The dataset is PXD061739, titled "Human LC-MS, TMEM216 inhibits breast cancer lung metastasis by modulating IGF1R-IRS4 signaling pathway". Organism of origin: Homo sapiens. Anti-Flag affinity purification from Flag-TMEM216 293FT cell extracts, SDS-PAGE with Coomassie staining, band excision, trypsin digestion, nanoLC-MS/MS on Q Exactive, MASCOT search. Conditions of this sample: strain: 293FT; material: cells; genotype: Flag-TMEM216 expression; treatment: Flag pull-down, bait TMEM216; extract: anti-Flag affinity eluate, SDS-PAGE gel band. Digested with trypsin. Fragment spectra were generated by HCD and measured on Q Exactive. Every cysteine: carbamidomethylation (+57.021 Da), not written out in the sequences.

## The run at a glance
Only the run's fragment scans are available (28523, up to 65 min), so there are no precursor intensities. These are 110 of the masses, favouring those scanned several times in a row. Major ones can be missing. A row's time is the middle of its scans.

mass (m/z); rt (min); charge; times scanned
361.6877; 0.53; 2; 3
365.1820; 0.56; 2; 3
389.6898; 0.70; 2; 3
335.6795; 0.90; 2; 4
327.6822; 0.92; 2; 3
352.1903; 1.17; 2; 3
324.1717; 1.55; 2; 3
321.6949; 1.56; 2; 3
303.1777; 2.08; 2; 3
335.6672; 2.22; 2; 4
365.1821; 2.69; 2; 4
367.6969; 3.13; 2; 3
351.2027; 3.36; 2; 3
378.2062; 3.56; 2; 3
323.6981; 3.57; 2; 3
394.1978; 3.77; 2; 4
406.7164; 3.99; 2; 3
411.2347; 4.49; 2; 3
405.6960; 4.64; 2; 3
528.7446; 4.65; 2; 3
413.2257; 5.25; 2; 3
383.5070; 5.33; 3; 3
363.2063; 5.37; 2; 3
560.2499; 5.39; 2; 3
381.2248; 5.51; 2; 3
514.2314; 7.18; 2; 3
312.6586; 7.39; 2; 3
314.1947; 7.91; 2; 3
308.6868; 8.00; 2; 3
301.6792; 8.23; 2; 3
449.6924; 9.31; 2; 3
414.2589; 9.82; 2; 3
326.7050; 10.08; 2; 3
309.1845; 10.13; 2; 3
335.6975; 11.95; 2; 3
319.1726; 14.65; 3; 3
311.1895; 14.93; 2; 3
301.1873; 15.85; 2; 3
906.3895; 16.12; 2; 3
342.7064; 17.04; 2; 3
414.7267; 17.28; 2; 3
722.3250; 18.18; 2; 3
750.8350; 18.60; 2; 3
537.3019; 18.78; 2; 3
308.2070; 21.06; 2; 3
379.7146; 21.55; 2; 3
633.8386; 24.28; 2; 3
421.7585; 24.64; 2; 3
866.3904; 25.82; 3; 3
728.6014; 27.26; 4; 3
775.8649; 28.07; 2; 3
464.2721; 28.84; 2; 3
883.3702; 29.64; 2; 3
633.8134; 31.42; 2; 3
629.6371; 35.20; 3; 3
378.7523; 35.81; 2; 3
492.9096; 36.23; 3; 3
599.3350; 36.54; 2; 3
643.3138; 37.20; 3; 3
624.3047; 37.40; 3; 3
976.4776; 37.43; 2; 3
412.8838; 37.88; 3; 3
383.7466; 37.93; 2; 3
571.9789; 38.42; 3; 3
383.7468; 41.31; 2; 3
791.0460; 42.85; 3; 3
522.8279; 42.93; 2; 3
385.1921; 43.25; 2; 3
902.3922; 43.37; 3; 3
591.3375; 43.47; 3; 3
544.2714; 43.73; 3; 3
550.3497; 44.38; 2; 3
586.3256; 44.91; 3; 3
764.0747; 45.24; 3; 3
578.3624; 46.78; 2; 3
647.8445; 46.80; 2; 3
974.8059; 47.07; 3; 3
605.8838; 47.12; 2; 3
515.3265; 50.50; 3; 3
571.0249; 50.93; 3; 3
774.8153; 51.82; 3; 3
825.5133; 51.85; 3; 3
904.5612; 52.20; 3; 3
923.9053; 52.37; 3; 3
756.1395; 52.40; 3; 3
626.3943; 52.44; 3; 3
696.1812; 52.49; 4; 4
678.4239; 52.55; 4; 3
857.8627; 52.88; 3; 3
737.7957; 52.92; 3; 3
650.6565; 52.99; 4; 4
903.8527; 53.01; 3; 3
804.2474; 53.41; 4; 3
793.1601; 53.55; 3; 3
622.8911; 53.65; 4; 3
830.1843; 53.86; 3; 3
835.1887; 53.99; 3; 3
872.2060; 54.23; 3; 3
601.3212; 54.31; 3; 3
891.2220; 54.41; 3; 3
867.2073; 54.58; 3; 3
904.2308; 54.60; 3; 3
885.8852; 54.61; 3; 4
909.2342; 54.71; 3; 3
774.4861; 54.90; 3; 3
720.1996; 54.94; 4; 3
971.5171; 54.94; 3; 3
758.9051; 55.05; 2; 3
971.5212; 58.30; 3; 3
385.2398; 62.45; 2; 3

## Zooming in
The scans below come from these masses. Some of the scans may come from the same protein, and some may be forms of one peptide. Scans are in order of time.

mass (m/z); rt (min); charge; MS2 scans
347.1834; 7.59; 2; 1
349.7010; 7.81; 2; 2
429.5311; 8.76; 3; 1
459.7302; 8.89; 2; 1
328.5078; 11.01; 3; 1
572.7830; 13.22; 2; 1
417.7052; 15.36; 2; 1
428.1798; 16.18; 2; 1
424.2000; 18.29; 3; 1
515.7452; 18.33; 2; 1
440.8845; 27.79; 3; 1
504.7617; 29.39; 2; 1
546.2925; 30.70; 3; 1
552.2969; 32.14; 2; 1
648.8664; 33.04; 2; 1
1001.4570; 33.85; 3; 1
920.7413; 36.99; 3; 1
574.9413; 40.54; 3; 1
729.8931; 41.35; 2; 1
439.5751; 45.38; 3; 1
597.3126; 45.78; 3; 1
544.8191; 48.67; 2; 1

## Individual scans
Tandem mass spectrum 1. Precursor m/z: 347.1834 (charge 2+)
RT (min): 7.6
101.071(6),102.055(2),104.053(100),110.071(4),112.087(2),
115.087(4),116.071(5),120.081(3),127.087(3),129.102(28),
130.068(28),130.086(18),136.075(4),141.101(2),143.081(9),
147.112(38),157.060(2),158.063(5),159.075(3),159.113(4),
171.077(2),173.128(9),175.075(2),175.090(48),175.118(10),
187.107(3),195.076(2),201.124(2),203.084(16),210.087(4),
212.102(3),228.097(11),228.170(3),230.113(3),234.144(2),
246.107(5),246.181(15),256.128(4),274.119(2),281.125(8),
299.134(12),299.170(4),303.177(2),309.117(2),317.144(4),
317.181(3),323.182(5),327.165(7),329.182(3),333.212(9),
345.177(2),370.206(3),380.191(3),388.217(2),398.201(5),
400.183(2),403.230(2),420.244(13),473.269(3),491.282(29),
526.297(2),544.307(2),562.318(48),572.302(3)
Candidate sequences:
1) MAASSVK (confidence 99%)
From: Myb-binding protein 1A (MYBBP1A, Q9BQG0)
Annotation: immonium M at 104.053; AA-CO internal at 115.087; y1-H2O at 129.102; y1-NH3 at 130.086; AA internal at 143.081; y1 at 147.112; AS internal at 159.075; SV-CO internal at 159.113; a2 at 175.090; SV internal at 187.107; b2 at 203.084; AAS-H2O internal at 212.102; ASS-H2O internal at 228.097; y2-H2O at 228.170; AAS internal at 230.113; ASS internal at 246.107; y2 at 246.181; b3 at 274.119; AASS internal at 317.144; y3 at 333.212; ASSV internal at 345.177; y4 at 420.244; y5-H2O at 473.269; y5 at 491.282; y6-H2O at 544.307; y6 at 562.318

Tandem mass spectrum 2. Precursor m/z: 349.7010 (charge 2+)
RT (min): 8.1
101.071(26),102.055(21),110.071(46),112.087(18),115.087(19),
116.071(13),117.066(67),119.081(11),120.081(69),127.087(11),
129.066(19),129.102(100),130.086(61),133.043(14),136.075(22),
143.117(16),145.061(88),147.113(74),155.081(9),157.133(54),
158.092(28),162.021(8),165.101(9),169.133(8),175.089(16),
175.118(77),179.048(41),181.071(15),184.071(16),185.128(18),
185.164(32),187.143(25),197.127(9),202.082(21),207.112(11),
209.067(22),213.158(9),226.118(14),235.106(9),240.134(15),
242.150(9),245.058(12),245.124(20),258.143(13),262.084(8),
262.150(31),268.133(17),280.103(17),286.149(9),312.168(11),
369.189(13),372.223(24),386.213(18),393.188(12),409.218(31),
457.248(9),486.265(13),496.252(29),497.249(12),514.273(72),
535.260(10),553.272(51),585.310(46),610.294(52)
Candidate sequences:
1) LAGAGPGR (confidence 90%)
2) LAGPGQR (confidence 5%)
More than one sequence is compatible with the scan.
From: Rho guanine nucleotide exchange factor 40 (ARHGEF40, Q8TER5)
Annotation (first sequence): immonium R-NH3 at 112.087; a2 at 157.133; y1-NH3 at 158.092; y1 at 175.118; b2 at 185.128; AGP internal at 226.118; b3 at 242.150; y3-NH3 at 312.168; y4-NH3 at 369.189; y4 at 386.213; y5 at 457.248; y6-NH3 at 497.249; y6 at 514.273; y7 at 585.310

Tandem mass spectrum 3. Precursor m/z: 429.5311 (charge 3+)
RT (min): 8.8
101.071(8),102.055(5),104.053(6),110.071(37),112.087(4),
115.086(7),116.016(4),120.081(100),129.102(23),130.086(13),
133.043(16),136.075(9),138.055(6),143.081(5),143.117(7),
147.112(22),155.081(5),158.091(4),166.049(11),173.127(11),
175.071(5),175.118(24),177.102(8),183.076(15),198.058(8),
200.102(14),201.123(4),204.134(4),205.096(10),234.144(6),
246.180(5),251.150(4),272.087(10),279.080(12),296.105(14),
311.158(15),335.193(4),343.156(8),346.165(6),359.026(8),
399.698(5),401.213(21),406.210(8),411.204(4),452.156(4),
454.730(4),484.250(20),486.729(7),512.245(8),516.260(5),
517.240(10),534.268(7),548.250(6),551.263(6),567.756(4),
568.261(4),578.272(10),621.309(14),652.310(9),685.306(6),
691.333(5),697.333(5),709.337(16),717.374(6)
Candidate sequences:
1) AQDSSLHM[+15.9949]PER (confidence 99%)
From: Myb-binding protein 1A (MYBBP1A, Q9BQG0)
Annotation: immonium Q at 101.071; immonium E at 102.055; immonium M at 104.053; immonium H at 110.071; immonium R-NH3 at 112.087; y1-NH3 at 158.091; y1 at 175.118; b2-NH3 at 183.076; b2 at 200.102; y5-CH4SO²⁺ at 311.158; y5²⁺ at 343.156; y6²⁺ at 399.698; y3 at 401.213; y8-CH4SO²⁺ at 454.730; y4-CH4SO at 484.250; y8²⁺ at 486.729; y4 at 548.250; y5-CH4SO at 621.309; y5 at 685.306

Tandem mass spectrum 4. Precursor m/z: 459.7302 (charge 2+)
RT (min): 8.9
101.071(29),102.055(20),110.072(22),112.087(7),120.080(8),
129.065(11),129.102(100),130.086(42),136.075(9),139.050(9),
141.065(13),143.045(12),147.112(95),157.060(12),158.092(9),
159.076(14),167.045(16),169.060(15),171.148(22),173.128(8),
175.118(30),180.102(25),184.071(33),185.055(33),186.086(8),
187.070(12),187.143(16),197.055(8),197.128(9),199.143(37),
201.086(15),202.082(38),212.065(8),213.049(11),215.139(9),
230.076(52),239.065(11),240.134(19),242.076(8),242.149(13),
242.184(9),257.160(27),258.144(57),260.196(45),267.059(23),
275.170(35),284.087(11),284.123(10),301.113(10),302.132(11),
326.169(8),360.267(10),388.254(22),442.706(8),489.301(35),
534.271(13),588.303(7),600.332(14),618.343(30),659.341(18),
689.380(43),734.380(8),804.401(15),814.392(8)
Candidate sequences:
1) NDAETLQK (confidence 99%)
From: Condensin complex subunit 3 (NCAPG, Q9BPX3)
Annotation: immonium Q at 101.071; immonium E at 102.055; y1-H2O at 129.102; y1-NH3 at 130.086; y1 at 147.112; a2 at 202.082; b2-H2O at 212.065; b2-NH3 at 213.049; b2 at 230.076; y2-H2O at 257.160; y2-NH3 at 258.144; y2 at 275.170; b3-NH3 at 284.087; AET-H2O internal at 284.123; b3 at 301.113; AET internal at 302.132; y3 at 388.254; y4 at 489.301; y5-H2O at 600.332; y5 at 618.343; y6 at 689.380; y7 at 804.401

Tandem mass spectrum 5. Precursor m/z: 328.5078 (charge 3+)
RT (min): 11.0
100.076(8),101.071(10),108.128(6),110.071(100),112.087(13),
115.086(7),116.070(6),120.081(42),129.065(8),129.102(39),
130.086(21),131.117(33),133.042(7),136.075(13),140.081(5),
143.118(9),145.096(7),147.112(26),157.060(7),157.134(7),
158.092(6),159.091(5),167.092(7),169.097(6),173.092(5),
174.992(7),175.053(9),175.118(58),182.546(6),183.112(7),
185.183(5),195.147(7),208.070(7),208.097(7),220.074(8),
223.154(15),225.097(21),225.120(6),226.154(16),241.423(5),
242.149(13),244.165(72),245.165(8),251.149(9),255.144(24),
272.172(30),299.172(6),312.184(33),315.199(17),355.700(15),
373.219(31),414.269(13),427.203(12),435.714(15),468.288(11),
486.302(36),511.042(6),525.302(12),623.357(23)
Candidate sequences:
1) ICSHLTPR (confidence 99%)
From: Myb-binding protein 1A (MYBBP1A, Q9BQG0)
Annotation: immonium H at 110.071; immonium R-NH3 at 112.087; immonium C(cam) at 133.042; y1-NH3 at 158.092; y1 at 175.118; HL-CO internal at 223.154; SH internal at 225.097; HL internal at 251.149; y2-NH3 at 255.144; y2 at 272.172; y5²⁺ at 312.184; y6²⁺ at 355.700; y3 at 373.219; y7-NH3²⁺ at 427.203; y7²⁺ at 435.714; y4-H2O at 468.288; y4 at 486.302; y5 at 623.357

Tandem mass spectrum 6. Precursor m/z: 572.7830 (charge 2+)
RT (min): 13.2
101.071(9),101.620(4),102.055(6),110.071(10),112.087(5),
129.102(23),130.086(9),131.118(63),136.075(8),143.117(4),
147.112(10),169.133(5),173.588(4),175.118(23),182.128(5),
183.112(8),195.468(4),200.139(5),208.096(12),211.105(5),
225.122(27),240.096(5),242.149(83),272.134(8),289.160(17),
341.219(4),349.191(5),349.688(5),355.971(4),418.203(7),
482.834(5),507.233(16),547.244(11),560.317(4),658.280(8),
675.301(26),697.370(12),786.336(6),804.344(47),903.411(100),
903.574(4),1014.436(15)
Candidate sequences:
1) LQVEQEENR (confidence 99%)
From: Anaphase-promoting complex subunit 1 (ANAPC1, Q9H1A4)
Annotation: immonium Q at 101.071; immonium E at 102.055; immonium R-NH3 at 112.087; y1 at 175.118; b2-NH3 at 225.122; b2 at 242.149; y2-NH3 at 272.134; y2 at 289.160; b3 at 341.219; y3 at 418.203; y8-H2O²⁺ at 507.233; y4 at 547.244; y5-NH3 at 658.280; y5 at 675.301; y6-H2O at 786.336; y6 at 804.344; y7 at 903.411; y8-NH3 at 1014.436

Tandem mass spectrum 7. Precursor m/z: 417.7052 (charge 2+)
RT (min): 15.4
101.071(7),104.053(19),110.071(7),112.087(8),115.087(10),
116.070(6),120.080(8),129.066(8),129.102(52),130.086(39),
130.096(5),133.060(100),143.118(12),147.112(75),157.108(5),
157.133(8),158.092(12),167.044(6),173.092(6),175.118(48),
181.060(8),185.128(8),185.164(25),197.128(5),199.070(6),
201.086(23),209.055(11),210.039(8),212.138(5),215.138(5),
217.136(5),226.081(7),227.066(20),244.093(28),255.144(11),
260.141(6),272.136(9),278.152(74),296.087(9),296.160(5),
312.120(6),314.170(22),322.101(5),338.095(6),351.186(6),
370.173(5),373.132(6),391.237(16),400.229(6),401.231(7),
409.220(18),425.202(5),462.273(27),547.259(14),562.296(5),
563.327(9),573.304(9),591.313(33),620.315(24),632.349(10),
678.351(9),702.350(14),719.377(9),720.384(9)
Candidate sequences:
1) DQEALMK (confidence 99%)
From: Myb-binding protein 1A (MYBBP1A, Q9BQG0)
Annotation: immonium Q at 101.071; immonium M at 104.053; y1-H2O at 129.102; y1-NH3 at 130.086; y1 at 147.112; b2-H2O at 226.081; b2-NH3 at 227.066; b2 at 244.093; y2-H2O at 260.141; y2 at 278.152; y5²⁺ at 296.160; EAL internal at 314.170; y6-H2O²⁺ at 351.186; b3 at 373.132; y3 at 391.237; y4 at 462.273; y5-H2O at 573.304; y5 at 591.313; y6-NH3 at 702.350; y6 at 719.377

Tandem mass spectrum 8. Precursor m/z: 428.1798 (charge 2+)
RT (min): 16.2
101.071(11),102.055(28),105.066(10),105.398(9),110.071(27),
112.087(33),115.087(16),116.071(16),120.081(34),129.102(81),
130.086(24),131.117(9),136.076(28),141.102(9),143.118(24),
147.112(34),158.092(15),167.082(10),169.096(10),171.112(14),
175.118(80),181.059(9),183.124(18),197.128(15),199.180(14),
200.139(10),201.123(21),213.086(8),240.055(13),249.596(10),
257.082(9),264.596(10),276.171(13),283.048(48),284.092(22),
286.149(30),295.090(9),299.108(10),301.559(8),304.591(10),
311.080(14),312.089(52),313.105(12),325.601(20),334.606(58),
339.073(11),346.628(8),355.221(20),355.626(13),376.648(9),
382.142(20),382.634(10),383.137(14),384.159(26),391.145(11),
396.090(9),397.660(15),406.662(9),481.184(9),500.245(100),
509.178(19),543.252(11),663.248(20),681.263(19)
Candidate sequences: not identified

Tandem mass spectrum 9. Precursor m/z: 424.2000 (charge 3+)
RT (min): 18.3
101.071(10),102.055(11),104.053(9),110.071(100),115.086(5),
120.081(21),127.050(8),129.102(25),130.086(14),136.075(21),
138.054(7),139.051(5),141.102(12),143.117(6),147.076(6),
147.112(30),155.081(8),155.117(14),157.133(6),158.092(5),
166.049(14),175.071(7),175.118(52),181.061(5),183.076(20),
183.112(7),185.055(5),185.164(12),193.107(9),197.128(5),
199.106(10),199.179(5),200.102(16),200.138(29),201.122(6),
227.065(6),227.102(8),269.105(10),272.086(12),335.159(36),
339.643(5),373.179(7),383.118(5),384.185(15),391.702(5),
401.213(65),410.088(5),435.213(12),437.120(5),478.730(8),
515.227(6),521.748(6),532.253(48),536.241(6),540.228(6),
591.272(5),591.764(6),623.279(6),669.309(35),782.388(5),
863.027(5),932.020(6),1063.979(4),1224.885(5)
Relative to scan 3, the neutral mass is about 15.99 Da lighter. Shared peaks include that scan's b2, y1 and y3. Moved by the same mass, divided by the ion's charge: scan 3's y4 to 532.253, y5 to 669.309, y5²⁺ to 335.159, y6²⁺ to 391.702, y8²⁺ to 478.730.
Candidate sequences:
1) AQDSSLHMPER (confidence 99%)
From: Myb-binding protein 1A (MYBBP1A, Q9BQG0)
Annotation: immonium Q at 101.071; immonium E at 102.055; immonium M at 104.053; immonium H at 110.071; SS-CO internal at 147.076; y1-NH3 at 158.092; SS internal at 175.071; y1 at 175.118; b2-NH3 at 183.076; SL-H2O internal at 183.112; PE-CO internal at 199.106; b2 at 200.102; SL internal at 201.122; PE internal at 227.102; HM internal at 269.105; y5²⁺ at 335.159; y3-NH3 at 384.185; y6²⁺ at 391.702; y3 at 401.213; y7²⁺ at 435.213; y8²⁺ at 478.730; y4-NH3 at 515.227; y4 at 532.253; y9²⁺ at 536.241; b10-NH3²⁺ at 540.228; y10-H2O²⁺ at 591.272; y10-NH3²⁺ at 591.764; y5 at 669.309; y6 at 782.388

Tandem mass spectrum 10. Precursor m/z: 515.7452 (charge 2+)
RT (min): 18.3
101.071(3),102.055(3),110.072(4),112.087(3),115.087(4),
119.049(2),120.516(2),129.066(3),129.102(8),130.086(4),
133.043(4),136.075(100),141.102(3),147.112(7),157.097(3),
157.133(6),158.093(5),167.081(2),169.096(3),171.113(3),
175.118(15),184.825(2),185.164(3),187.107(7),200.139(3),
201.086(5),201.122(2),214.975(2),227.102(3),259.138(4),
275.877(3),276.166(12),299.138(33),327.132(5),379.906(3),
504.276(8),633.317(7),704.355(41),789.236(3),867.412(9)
Candidate sequences:
1) YYAEVETR (confidence 99%)
From: Exocyst complex component 2 (EXOC2, Q96KP1)
Annotation: immonium E at 102.055; immonium R-NH3 at 112.087; immonium Y at 136.075; y1-NH3 at 158.093; y1 at 175.118; AE internal at 201.086; y2-NH3 at 259.138; y2 at 276.166; a2 at 299.138; b2 at 327.132; y4 at 504.276; y5 at 633.317; y6 at 704.355; y7 at 867.412

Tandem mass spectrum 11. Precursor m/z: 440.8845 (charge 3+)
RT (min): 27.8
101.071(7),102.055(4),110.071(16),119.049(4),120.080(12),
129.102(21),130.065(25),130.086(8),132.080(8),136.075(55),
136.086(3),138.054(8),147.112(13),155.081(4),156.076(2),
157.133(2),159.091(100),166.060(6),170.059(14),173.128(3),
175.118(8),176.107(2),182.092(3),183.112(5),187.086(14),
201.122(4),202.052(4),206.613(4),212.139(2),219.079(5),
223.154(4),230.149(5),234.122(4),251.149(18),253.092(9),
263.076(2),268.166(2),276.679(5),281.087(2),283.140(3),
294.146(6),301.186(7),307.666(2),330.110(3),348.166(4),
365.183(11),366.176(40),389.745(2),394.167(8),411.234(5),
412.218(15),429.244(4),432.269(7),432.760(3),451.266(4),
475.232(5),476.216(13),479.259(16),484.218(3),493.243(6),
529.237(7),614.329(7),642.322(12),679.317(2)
Candidate sequences:
1) LHDLYWQAM[+15.9949]K (confidence 99%)
From: Myb-binding protein 1A (MYBBP1A, Q9BQG0)
Annotation: immonium Q at 101.071; immonium H at 110.071; y1-H2O at 129.102; y1-NH3 at 130.086; immonium Y at 136.075; y1 at 147.112; immonium W at 159.091; AM[+15.9949] internal at 219.079; a2 at 223.154; y2-CH4SO at 230.149; b2 at 251.149; HD internal at 253.092; y2 at 294.146; y3-CH4SO at 301.186; b3-H2O at 348.166; y3 at 365.183; b3 at 366.176; y4-CH4SO at 429.244; a4 at 451.266; y4-H2O at 475.232; y4-NH3 at 476.216; b4 at 479.259; y4 at 493.243; HDLY internal at 529.237; a5 at 614.329; b5 at 642.322; y5 at 679.317

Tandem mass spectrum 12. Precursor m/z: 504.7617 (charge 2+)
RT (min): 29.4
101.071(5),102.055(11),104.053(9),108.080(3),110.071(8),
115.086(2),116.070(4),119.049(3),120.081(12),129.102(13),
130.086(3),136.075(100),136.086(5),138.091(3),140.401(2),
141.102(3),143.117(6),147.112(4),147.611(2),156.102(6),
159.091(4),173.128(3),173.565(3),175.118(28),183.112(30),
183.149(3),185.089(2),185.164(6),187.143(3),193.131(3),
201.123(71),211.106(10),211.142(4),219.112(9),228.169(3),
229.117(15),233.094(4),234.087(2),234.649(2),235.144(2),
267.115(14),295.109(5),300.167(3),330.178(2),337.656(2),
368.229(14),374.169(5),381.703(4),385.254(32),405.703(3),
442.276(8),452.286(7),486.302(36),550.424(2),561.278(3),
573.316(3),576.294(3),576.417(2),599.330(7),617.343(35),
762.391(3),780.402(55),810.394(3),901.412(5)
Candidate sequences:
1) EVYMTPLR (confidence 99%)
From: Condensin complex subunit 3 (NCAPG, Q9BPX3)
Annotation: a1 at 102.055; immonium M at 104.053; immonium Y at 136.075; y1 at 175.118; PL-CO internal at 183.149; a2 at 201.123; b2-H2O at 211.106; PL internal at 211.142; b2 at 229.117; MT internal at 233.094; y4-H2O²⁺ at 234.649; y4-NH3²⁺ at 235.144; YM-CO internal at 267.115; YM internal at 295.109; y5-H2O²⁺ at 300.167; y3-NH3 at 368.229; b3-H2O at 374.169; y6-H2O²⁺ at 381.703; y3 at 385.254; y4 at 486.302; y5-H2O at 599.330; y5 at 617.343; y6-H2O at 762.391; y6 at 780.402

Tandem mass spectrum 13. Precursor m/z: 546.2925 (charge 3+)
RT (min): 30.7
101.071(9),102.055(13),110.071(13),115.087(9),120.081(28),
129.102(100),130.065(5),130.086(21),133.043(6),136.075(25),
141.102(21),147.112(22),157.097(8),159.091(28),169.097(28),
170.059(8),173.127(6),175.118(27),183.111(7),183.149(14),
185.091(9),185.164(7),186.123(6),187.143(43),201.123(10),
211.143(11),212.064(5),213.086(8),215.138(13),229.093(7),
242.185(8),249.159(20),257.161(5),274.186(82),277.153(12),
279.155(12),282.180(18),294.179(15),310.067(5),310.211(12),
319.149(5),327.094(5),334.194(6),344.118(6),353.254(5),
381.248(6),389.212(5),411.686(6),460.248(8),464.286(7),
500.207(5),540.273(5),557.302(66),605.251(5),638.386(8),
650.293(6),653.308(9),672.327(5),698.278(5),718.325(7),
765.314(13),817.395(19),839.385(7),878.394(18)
Candidate sequences:
1) APIVTVGVNNDPADVR (confidence 99%)
From: Condensin complex subunit 3 (NCAPG, Q9BPX3)
Annotation: a2 at 141.102; b2 at 169.097; y1 at 175.118; y2-NH3 at 257.161; y2 at 274.186; y5²⁺ at 279.155; b3 at 282.180; PIV internal at 310.211; NND internal at 344.118; a4 at 353.254; b4 at 381.248; y3 at 389.212; y4 at 460.248; b5-H2O at 464.286; y5-NH3 at 540.273; y5 at 557.302; b7 at 638.386; y6 at 672.327

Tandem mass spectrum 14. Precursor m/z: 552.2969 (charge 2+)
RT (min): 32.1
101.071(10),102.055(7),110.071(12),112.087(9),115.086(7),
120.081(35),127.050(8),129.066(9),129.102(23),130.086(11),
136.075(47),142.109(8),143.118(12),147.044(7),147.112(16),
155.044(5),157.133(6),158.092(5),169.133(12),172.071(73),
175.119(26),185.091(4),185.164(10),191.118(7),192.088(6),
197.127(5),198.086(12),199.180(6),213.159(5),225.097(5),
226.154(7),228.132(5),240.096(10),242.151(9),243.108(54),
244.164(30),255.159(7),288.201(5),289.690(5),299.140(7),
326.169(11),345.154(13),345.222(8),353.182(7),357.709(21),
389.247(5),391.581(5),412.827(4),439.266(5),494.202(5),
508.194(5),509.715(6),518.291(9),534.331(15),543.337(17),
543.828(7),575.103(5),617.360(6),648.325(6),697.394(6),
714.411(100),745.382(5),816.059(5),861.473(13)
Candidate sequences:
1) GNAFPVEITR (confidence 99%)
From: DNA polymerase epsilon catalytic subunit A (POLE, Q07864)
Annotation: immonium E at 102.055; immonium R-NH3 at 112.087; immonium F at 120.081; b2-NH3 at 155.044; y1-NH3 at 158.092; PV-CO internal at 169.133; b2 at 172.071; y1 at 175.119; PV internal at 197.127; b3-H2O at 225.097; b3 at 243.108; PVE internal at 326.169; y6²⁺ at 357.709; y3 at 389.247; y4 at 518.291; y5 at 617.360; y6 at 714.411; y7 at 861.473

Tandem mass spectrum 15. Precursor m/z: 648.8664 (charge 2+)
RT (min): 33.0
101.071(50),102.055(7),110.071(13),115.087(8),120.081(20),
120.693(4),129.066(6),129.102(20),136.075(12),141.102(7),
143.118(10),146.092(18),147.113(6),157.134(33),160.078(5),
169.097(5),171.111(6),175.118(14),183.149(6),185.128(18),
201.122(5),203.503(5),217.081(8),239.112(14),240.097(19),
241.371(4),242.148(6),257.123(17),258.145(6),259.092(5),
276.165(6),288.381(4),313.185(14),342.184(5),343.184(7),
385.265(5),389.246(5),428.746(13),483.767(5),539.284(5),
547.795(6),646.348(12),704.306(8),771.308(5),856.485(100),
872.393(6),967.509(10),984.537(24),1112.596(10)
Candidate sequences:
1) ALQQPLEQLTR (confidence 99%)
From: Rho guanine nucleotide exchange factor 40 (ARHGEF40, Q8TER5)
Annotation: immonium Q at 101.071; immonium E at 102.055; a2 at 157.134; y1 at 175.118; b2 at 185.128; LQ internal at 242.148; QQ internal at 257.123; y2 at 276.165; b3 at 313.185; y3 at 389.246; y7²⁺ at 428.746; y8-H2O²⁺ at 483.767; y9-H2O²⁺ at 547.795; y5 at 646.348; y7 at 856.485; y8-NH3 at 967.509; y8 at 984.537; y9 at 1112.596

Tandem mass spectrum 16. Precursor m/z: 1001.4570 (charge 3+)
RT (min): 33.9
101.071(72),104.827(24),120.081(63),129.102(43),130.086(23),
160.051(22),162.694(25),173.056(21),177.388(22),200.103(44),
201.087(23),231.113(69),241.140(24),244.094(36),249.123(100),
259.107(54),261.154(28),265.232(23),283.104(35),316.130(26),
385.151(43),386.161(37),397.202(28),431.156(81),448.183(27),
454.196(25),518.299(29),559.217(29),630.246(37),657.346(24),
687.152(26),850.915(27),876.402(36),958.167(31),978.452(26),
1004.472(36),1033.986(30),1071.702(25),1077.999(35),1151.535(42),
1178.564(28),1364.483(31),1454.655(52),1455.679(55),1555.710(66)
Candidate sequences:
1) EFGDQAEAAQDATLTTTTFQNEDEKNK (confidence 90%)
From: Condensin complex subunit 3 (NCAPG, Q9BPX3)
Annotation: immonium Q at 101.071; immonium F at 120.081; y1-H2O at 129.102; y1-NH3 at 130.086; GD internal at 173.056; QA internal at 200.103; AE internal at 201.087; a2 at 249.123; b2-H2O at 259.107; y2 at 261.154; b3-H2O at 316.130; b4-H2O at 431.156; FGDQ internal at 448.183; y4 at 518.299; b5-H2O at 559.217; b6-H2O at 630.246; y7 at 876.402; y17²⁺ at 978.452; y8 at 1004.472; y18-NH3²⁺ at 1033.986; y19²⁺ at 1077.999; y9 at 1151.535; y12 at 1454.655; y13 at 1555.710

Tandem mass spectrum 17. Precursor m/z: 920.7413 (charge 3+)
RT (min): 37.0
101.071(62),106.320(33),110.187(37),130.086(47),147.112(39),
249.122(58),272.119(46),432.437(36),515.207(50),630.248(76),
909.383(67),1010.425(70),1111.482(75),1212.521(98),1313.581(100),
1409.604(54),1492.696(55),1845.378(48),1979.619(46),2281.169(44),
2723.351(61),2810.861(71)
Relative to scan 16, the neutral mass is about 242.15 Da lighter. Shifted by that mass: that scan's y9 to 909.383 (y7 here), y12 to 1212.521 (y10 here), y13 to 1313.581 (y11 here).
Candidate sequences:
1) EFGDQAEAAQDATLTTTTFQNEDEK (confidence 90%)
From: Condensin complex subunit 3 (NCAPG, Q9BPX3)
Annotation: immonium Q at 101.071; y1-NH3 at 130.086; y1 at 147.112; a2 at 249.122; AEA internal at 272.119; b6-H2O at 630.248; y7 at 909.383; y8 at 1010.425; y9 at 1111.482; y10 at 1212.521; y11 at 1313.581; y12-NH3 at 1409.604

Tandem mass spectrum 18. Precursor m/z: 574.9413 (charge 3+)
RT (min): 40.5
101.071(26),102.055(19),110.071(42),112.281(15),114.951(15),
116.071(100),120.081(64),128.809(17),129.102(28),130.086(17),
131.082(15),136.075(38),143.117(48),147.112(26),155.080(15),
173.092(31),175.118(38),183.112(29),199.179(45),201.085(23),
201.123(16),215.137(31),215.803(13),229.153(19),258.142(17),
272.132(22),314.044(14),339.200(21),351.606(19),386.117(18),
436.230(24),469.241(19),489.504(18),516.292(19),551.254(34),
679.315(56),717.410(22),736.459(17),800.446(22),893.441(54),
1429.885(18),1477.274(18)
Candidate sequences:
1) EALENCITLQDFNR (confidence 90%)
From: Condensin complex subunit 3 (NCAPG, Q9BPX3)
Annotation: immonium Q at 101.071; a1 at 102.055; immonium F at 120.081; a2 at 173.092; y1 at 175.118; b2 at 201.085; y2-NH3 at 272.132; y3 at 436.230; y4 at 551.254; y5 at 679.315; y7 at 893.441

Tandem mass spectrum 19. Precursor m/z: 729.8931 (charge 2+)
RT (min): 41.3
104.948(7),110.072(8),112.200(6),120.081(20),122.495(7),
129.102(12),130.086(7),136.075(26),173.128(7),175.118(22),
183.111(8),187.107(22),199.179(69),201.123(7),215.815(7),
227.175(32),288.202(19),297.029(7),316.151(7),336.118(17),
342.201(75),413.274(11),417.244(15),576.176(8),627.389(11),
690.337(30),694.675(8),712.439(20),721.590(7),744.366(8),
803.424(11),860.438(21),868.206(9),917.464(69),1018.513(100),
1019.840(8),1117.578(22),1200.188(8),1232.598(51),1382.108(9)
Candidate sequences:
1) LLDVTGGLGTDELR (confidence 99%)
From: Ribosomal biogenesis protein LAS1L (LAS1L, Q9Y4W2)
Annotation: VT-CO internal at 173.128; y1 at 175.118; VT-H2O internal at 183.111; a2 at 199.179; VT internal at 201.123; b2 at 227.175; y2 at 288.202; DVT internal at 316.151; b3 at 342.201; y3 at 417.244; y6 at 690.337; y7 at 803.424; y8 at 860.438; y9 at 917.464; y10 at 1018.513; y11 at 1117.578; y12 at 1232.598

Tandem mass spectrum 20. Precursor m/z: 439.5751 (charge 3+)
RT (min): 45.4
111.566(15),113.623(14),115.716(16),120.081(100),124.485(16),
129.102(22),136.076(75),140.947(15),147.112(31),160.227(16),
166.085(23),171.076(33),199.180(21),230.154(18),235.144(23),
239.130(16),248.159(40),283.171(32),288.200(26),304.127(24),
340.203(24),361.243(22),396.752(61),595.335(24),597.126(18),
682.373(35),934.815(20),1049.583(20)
Candidate sequences:
1) VYSTALSSFLTK (confidence 90%)
From: Myb-binding protein 1A (MYBBP1A, Q9BQG0)
Annotation: immonium F at 120.081; y1-H2O at 129.102; immonium Y at 136.076; y1 at 147.112; a2 at 235.144; y2 at 248.159; y3 at 361.243; y6 at 682.373

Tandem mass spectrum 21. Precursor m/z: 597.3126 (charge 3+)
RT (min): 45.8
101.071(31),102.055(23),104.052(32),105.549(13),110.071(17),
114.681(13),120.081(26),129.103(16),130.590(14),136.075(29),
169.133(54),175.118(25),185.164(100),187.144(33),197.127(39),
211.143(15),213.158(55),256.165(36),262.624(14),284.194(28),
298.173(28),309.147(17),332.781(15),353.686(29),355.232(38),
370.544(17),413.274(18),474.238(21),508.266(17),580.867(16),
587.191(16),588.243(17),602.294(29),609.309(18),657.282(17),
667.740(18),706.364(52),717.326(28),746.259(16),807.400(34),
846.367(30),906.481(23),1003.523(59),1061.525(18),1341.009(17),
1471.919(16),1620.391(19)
Candidate sequences:
1) SSVTNQGLPVTPTFWR (confidence 90%)
From: Myb-binding protein 1A (MYBBP1A, Q9BQG0)
Annotation: immonium Q at 101.071; immonium F at 120.081; y1 at 175.118; PVT internal at 298.173; y5²⁺ at 353.686; y3 at 508.266; y4 at 609.309; b7-NH3 at 657.282; y5 at 706.364; y6 at 807.400; y7 at 906.481; y8 at 1003.523

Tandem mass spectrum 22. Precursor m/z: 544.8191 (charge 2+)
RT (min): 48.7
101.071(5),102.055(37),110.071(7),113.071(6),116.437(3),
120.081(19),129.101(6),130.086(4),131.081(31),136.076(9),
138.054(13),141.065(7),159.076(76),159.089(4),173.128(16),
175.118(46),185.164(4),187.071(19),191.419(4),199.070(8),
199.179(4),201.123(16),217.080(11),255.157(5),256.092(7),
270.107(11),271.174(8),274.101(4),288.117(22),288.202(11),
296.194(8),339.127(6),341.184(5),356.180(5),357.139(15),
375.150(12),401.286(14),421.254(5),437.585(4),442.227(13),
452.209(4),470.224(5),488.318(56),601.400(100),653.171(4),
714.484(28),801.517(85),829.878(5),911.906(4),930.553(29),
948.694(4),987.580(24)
Candidate sequences:
1) TGESILSLLR (confidence 99%)
From: Dol-P-Man:Man(5)GlcNAc(2)-PP-Dol alpha-1,3-mannosyltransferase (ALG3, Q92685)
Annotation: immonium E at 102.055; a2 at 131.081; b2-H2O at 141.065; b2 at 159.076; SI-CO internal at 173.128; y1 at 175.118; GE internal at 187.071; ES-H2O internal at 199.070; SI internal at 201.123; ES internal at 217.080; GES-H2O internal at 256.092; b3-H2O at 270.107; y2-NH3 at 271.174; GES internal at 274.101; b3 at 288.117; y2 at 288.202; b4-H2O at 357.139; b4 at 375.150; y3 at 401.286; b5-H2O at 470.224; y4 at 488.318; y5 at 601.400; y6 at 714.484; y7 at 801.517; y8 at 930.553; y9 at 987.580

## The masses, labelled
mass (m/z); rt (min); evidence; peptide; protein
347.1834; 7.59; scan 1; MAASSVK; MYBBP1A
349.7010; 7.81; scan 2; LAGAGPGR; ARHGEF40
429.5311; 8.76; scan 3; AQDSSLHM[+15.9949]PER; MYBBP1A
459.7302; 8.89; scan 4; NDAETLQK; NCAPG
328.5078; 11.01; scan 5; ICSHLTPR; MYBBP1A
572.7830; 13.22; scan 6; LQVEQEENR; ANAPC1
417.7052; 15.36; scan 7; DQEALMK; MYBBP1A
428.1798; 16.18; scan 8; unlabelled; -
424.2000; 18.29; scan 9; AQDSSLHMPER; MYBBP1A
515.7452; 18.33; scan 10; YYAEVETR; EXOC2
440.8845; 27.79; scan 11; LHDLYWQAM[+15.9949]K; MYBBP1A
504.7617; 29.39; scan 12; EVYMTPLR; NCAPG
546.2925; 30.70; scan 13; APIVTVGVNNDPADVR; NCAPG
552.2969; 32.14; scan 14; GNAFPVEITR; POLE
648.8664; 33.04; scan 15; ALQQPLEQLTR; ARHGEF40
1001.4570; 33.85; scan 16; EFGDQAEAAQDATLTTTTFQNEDEKNK; NCAPG
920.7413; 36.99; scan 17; EFGDQAEAAQDATLTTTTFQNEDEK; NCAPG
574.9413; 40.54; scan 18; EALENCITLQDFNR; NCAPG
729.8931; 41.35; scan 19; LLDVTGGLGTDELR; LAS1L
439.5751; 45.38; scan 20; VYSTALSSFLTK; MYBBP1A
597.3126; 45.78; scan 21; SSVTNQGLPVTPTFWR; MYBBP1A
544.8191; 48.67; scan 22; TGESILSLLR; ALG3

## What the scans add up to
- Scans 1, 3, 5, 7, 9, 11, 20 and 21: 7 peptides of Myb-binding protein 1A (MYBBP1A, Q9BQG0). These scans cover residues 152-158, 253-259, 378-393, 433-443, 677-684, 977-988 and 1131-1140 of its 1328 residues.
- Scans 2 and 15: 2 peptides of Rho guanine nucleotide exchange factor 40 (ARHGEF40, Q8TER5). These scans cover residues 892-899 and 1203-1213 of its 1519 residues.
- Scans 4, 12, 13, 16, 17 and 18: 6 peptides of Condensin complex subunit 3 (NCAPG, Q9BPX3). These scans cover residues 471-486, 504-517, 552-559 and 900-934 of its 1015 residues.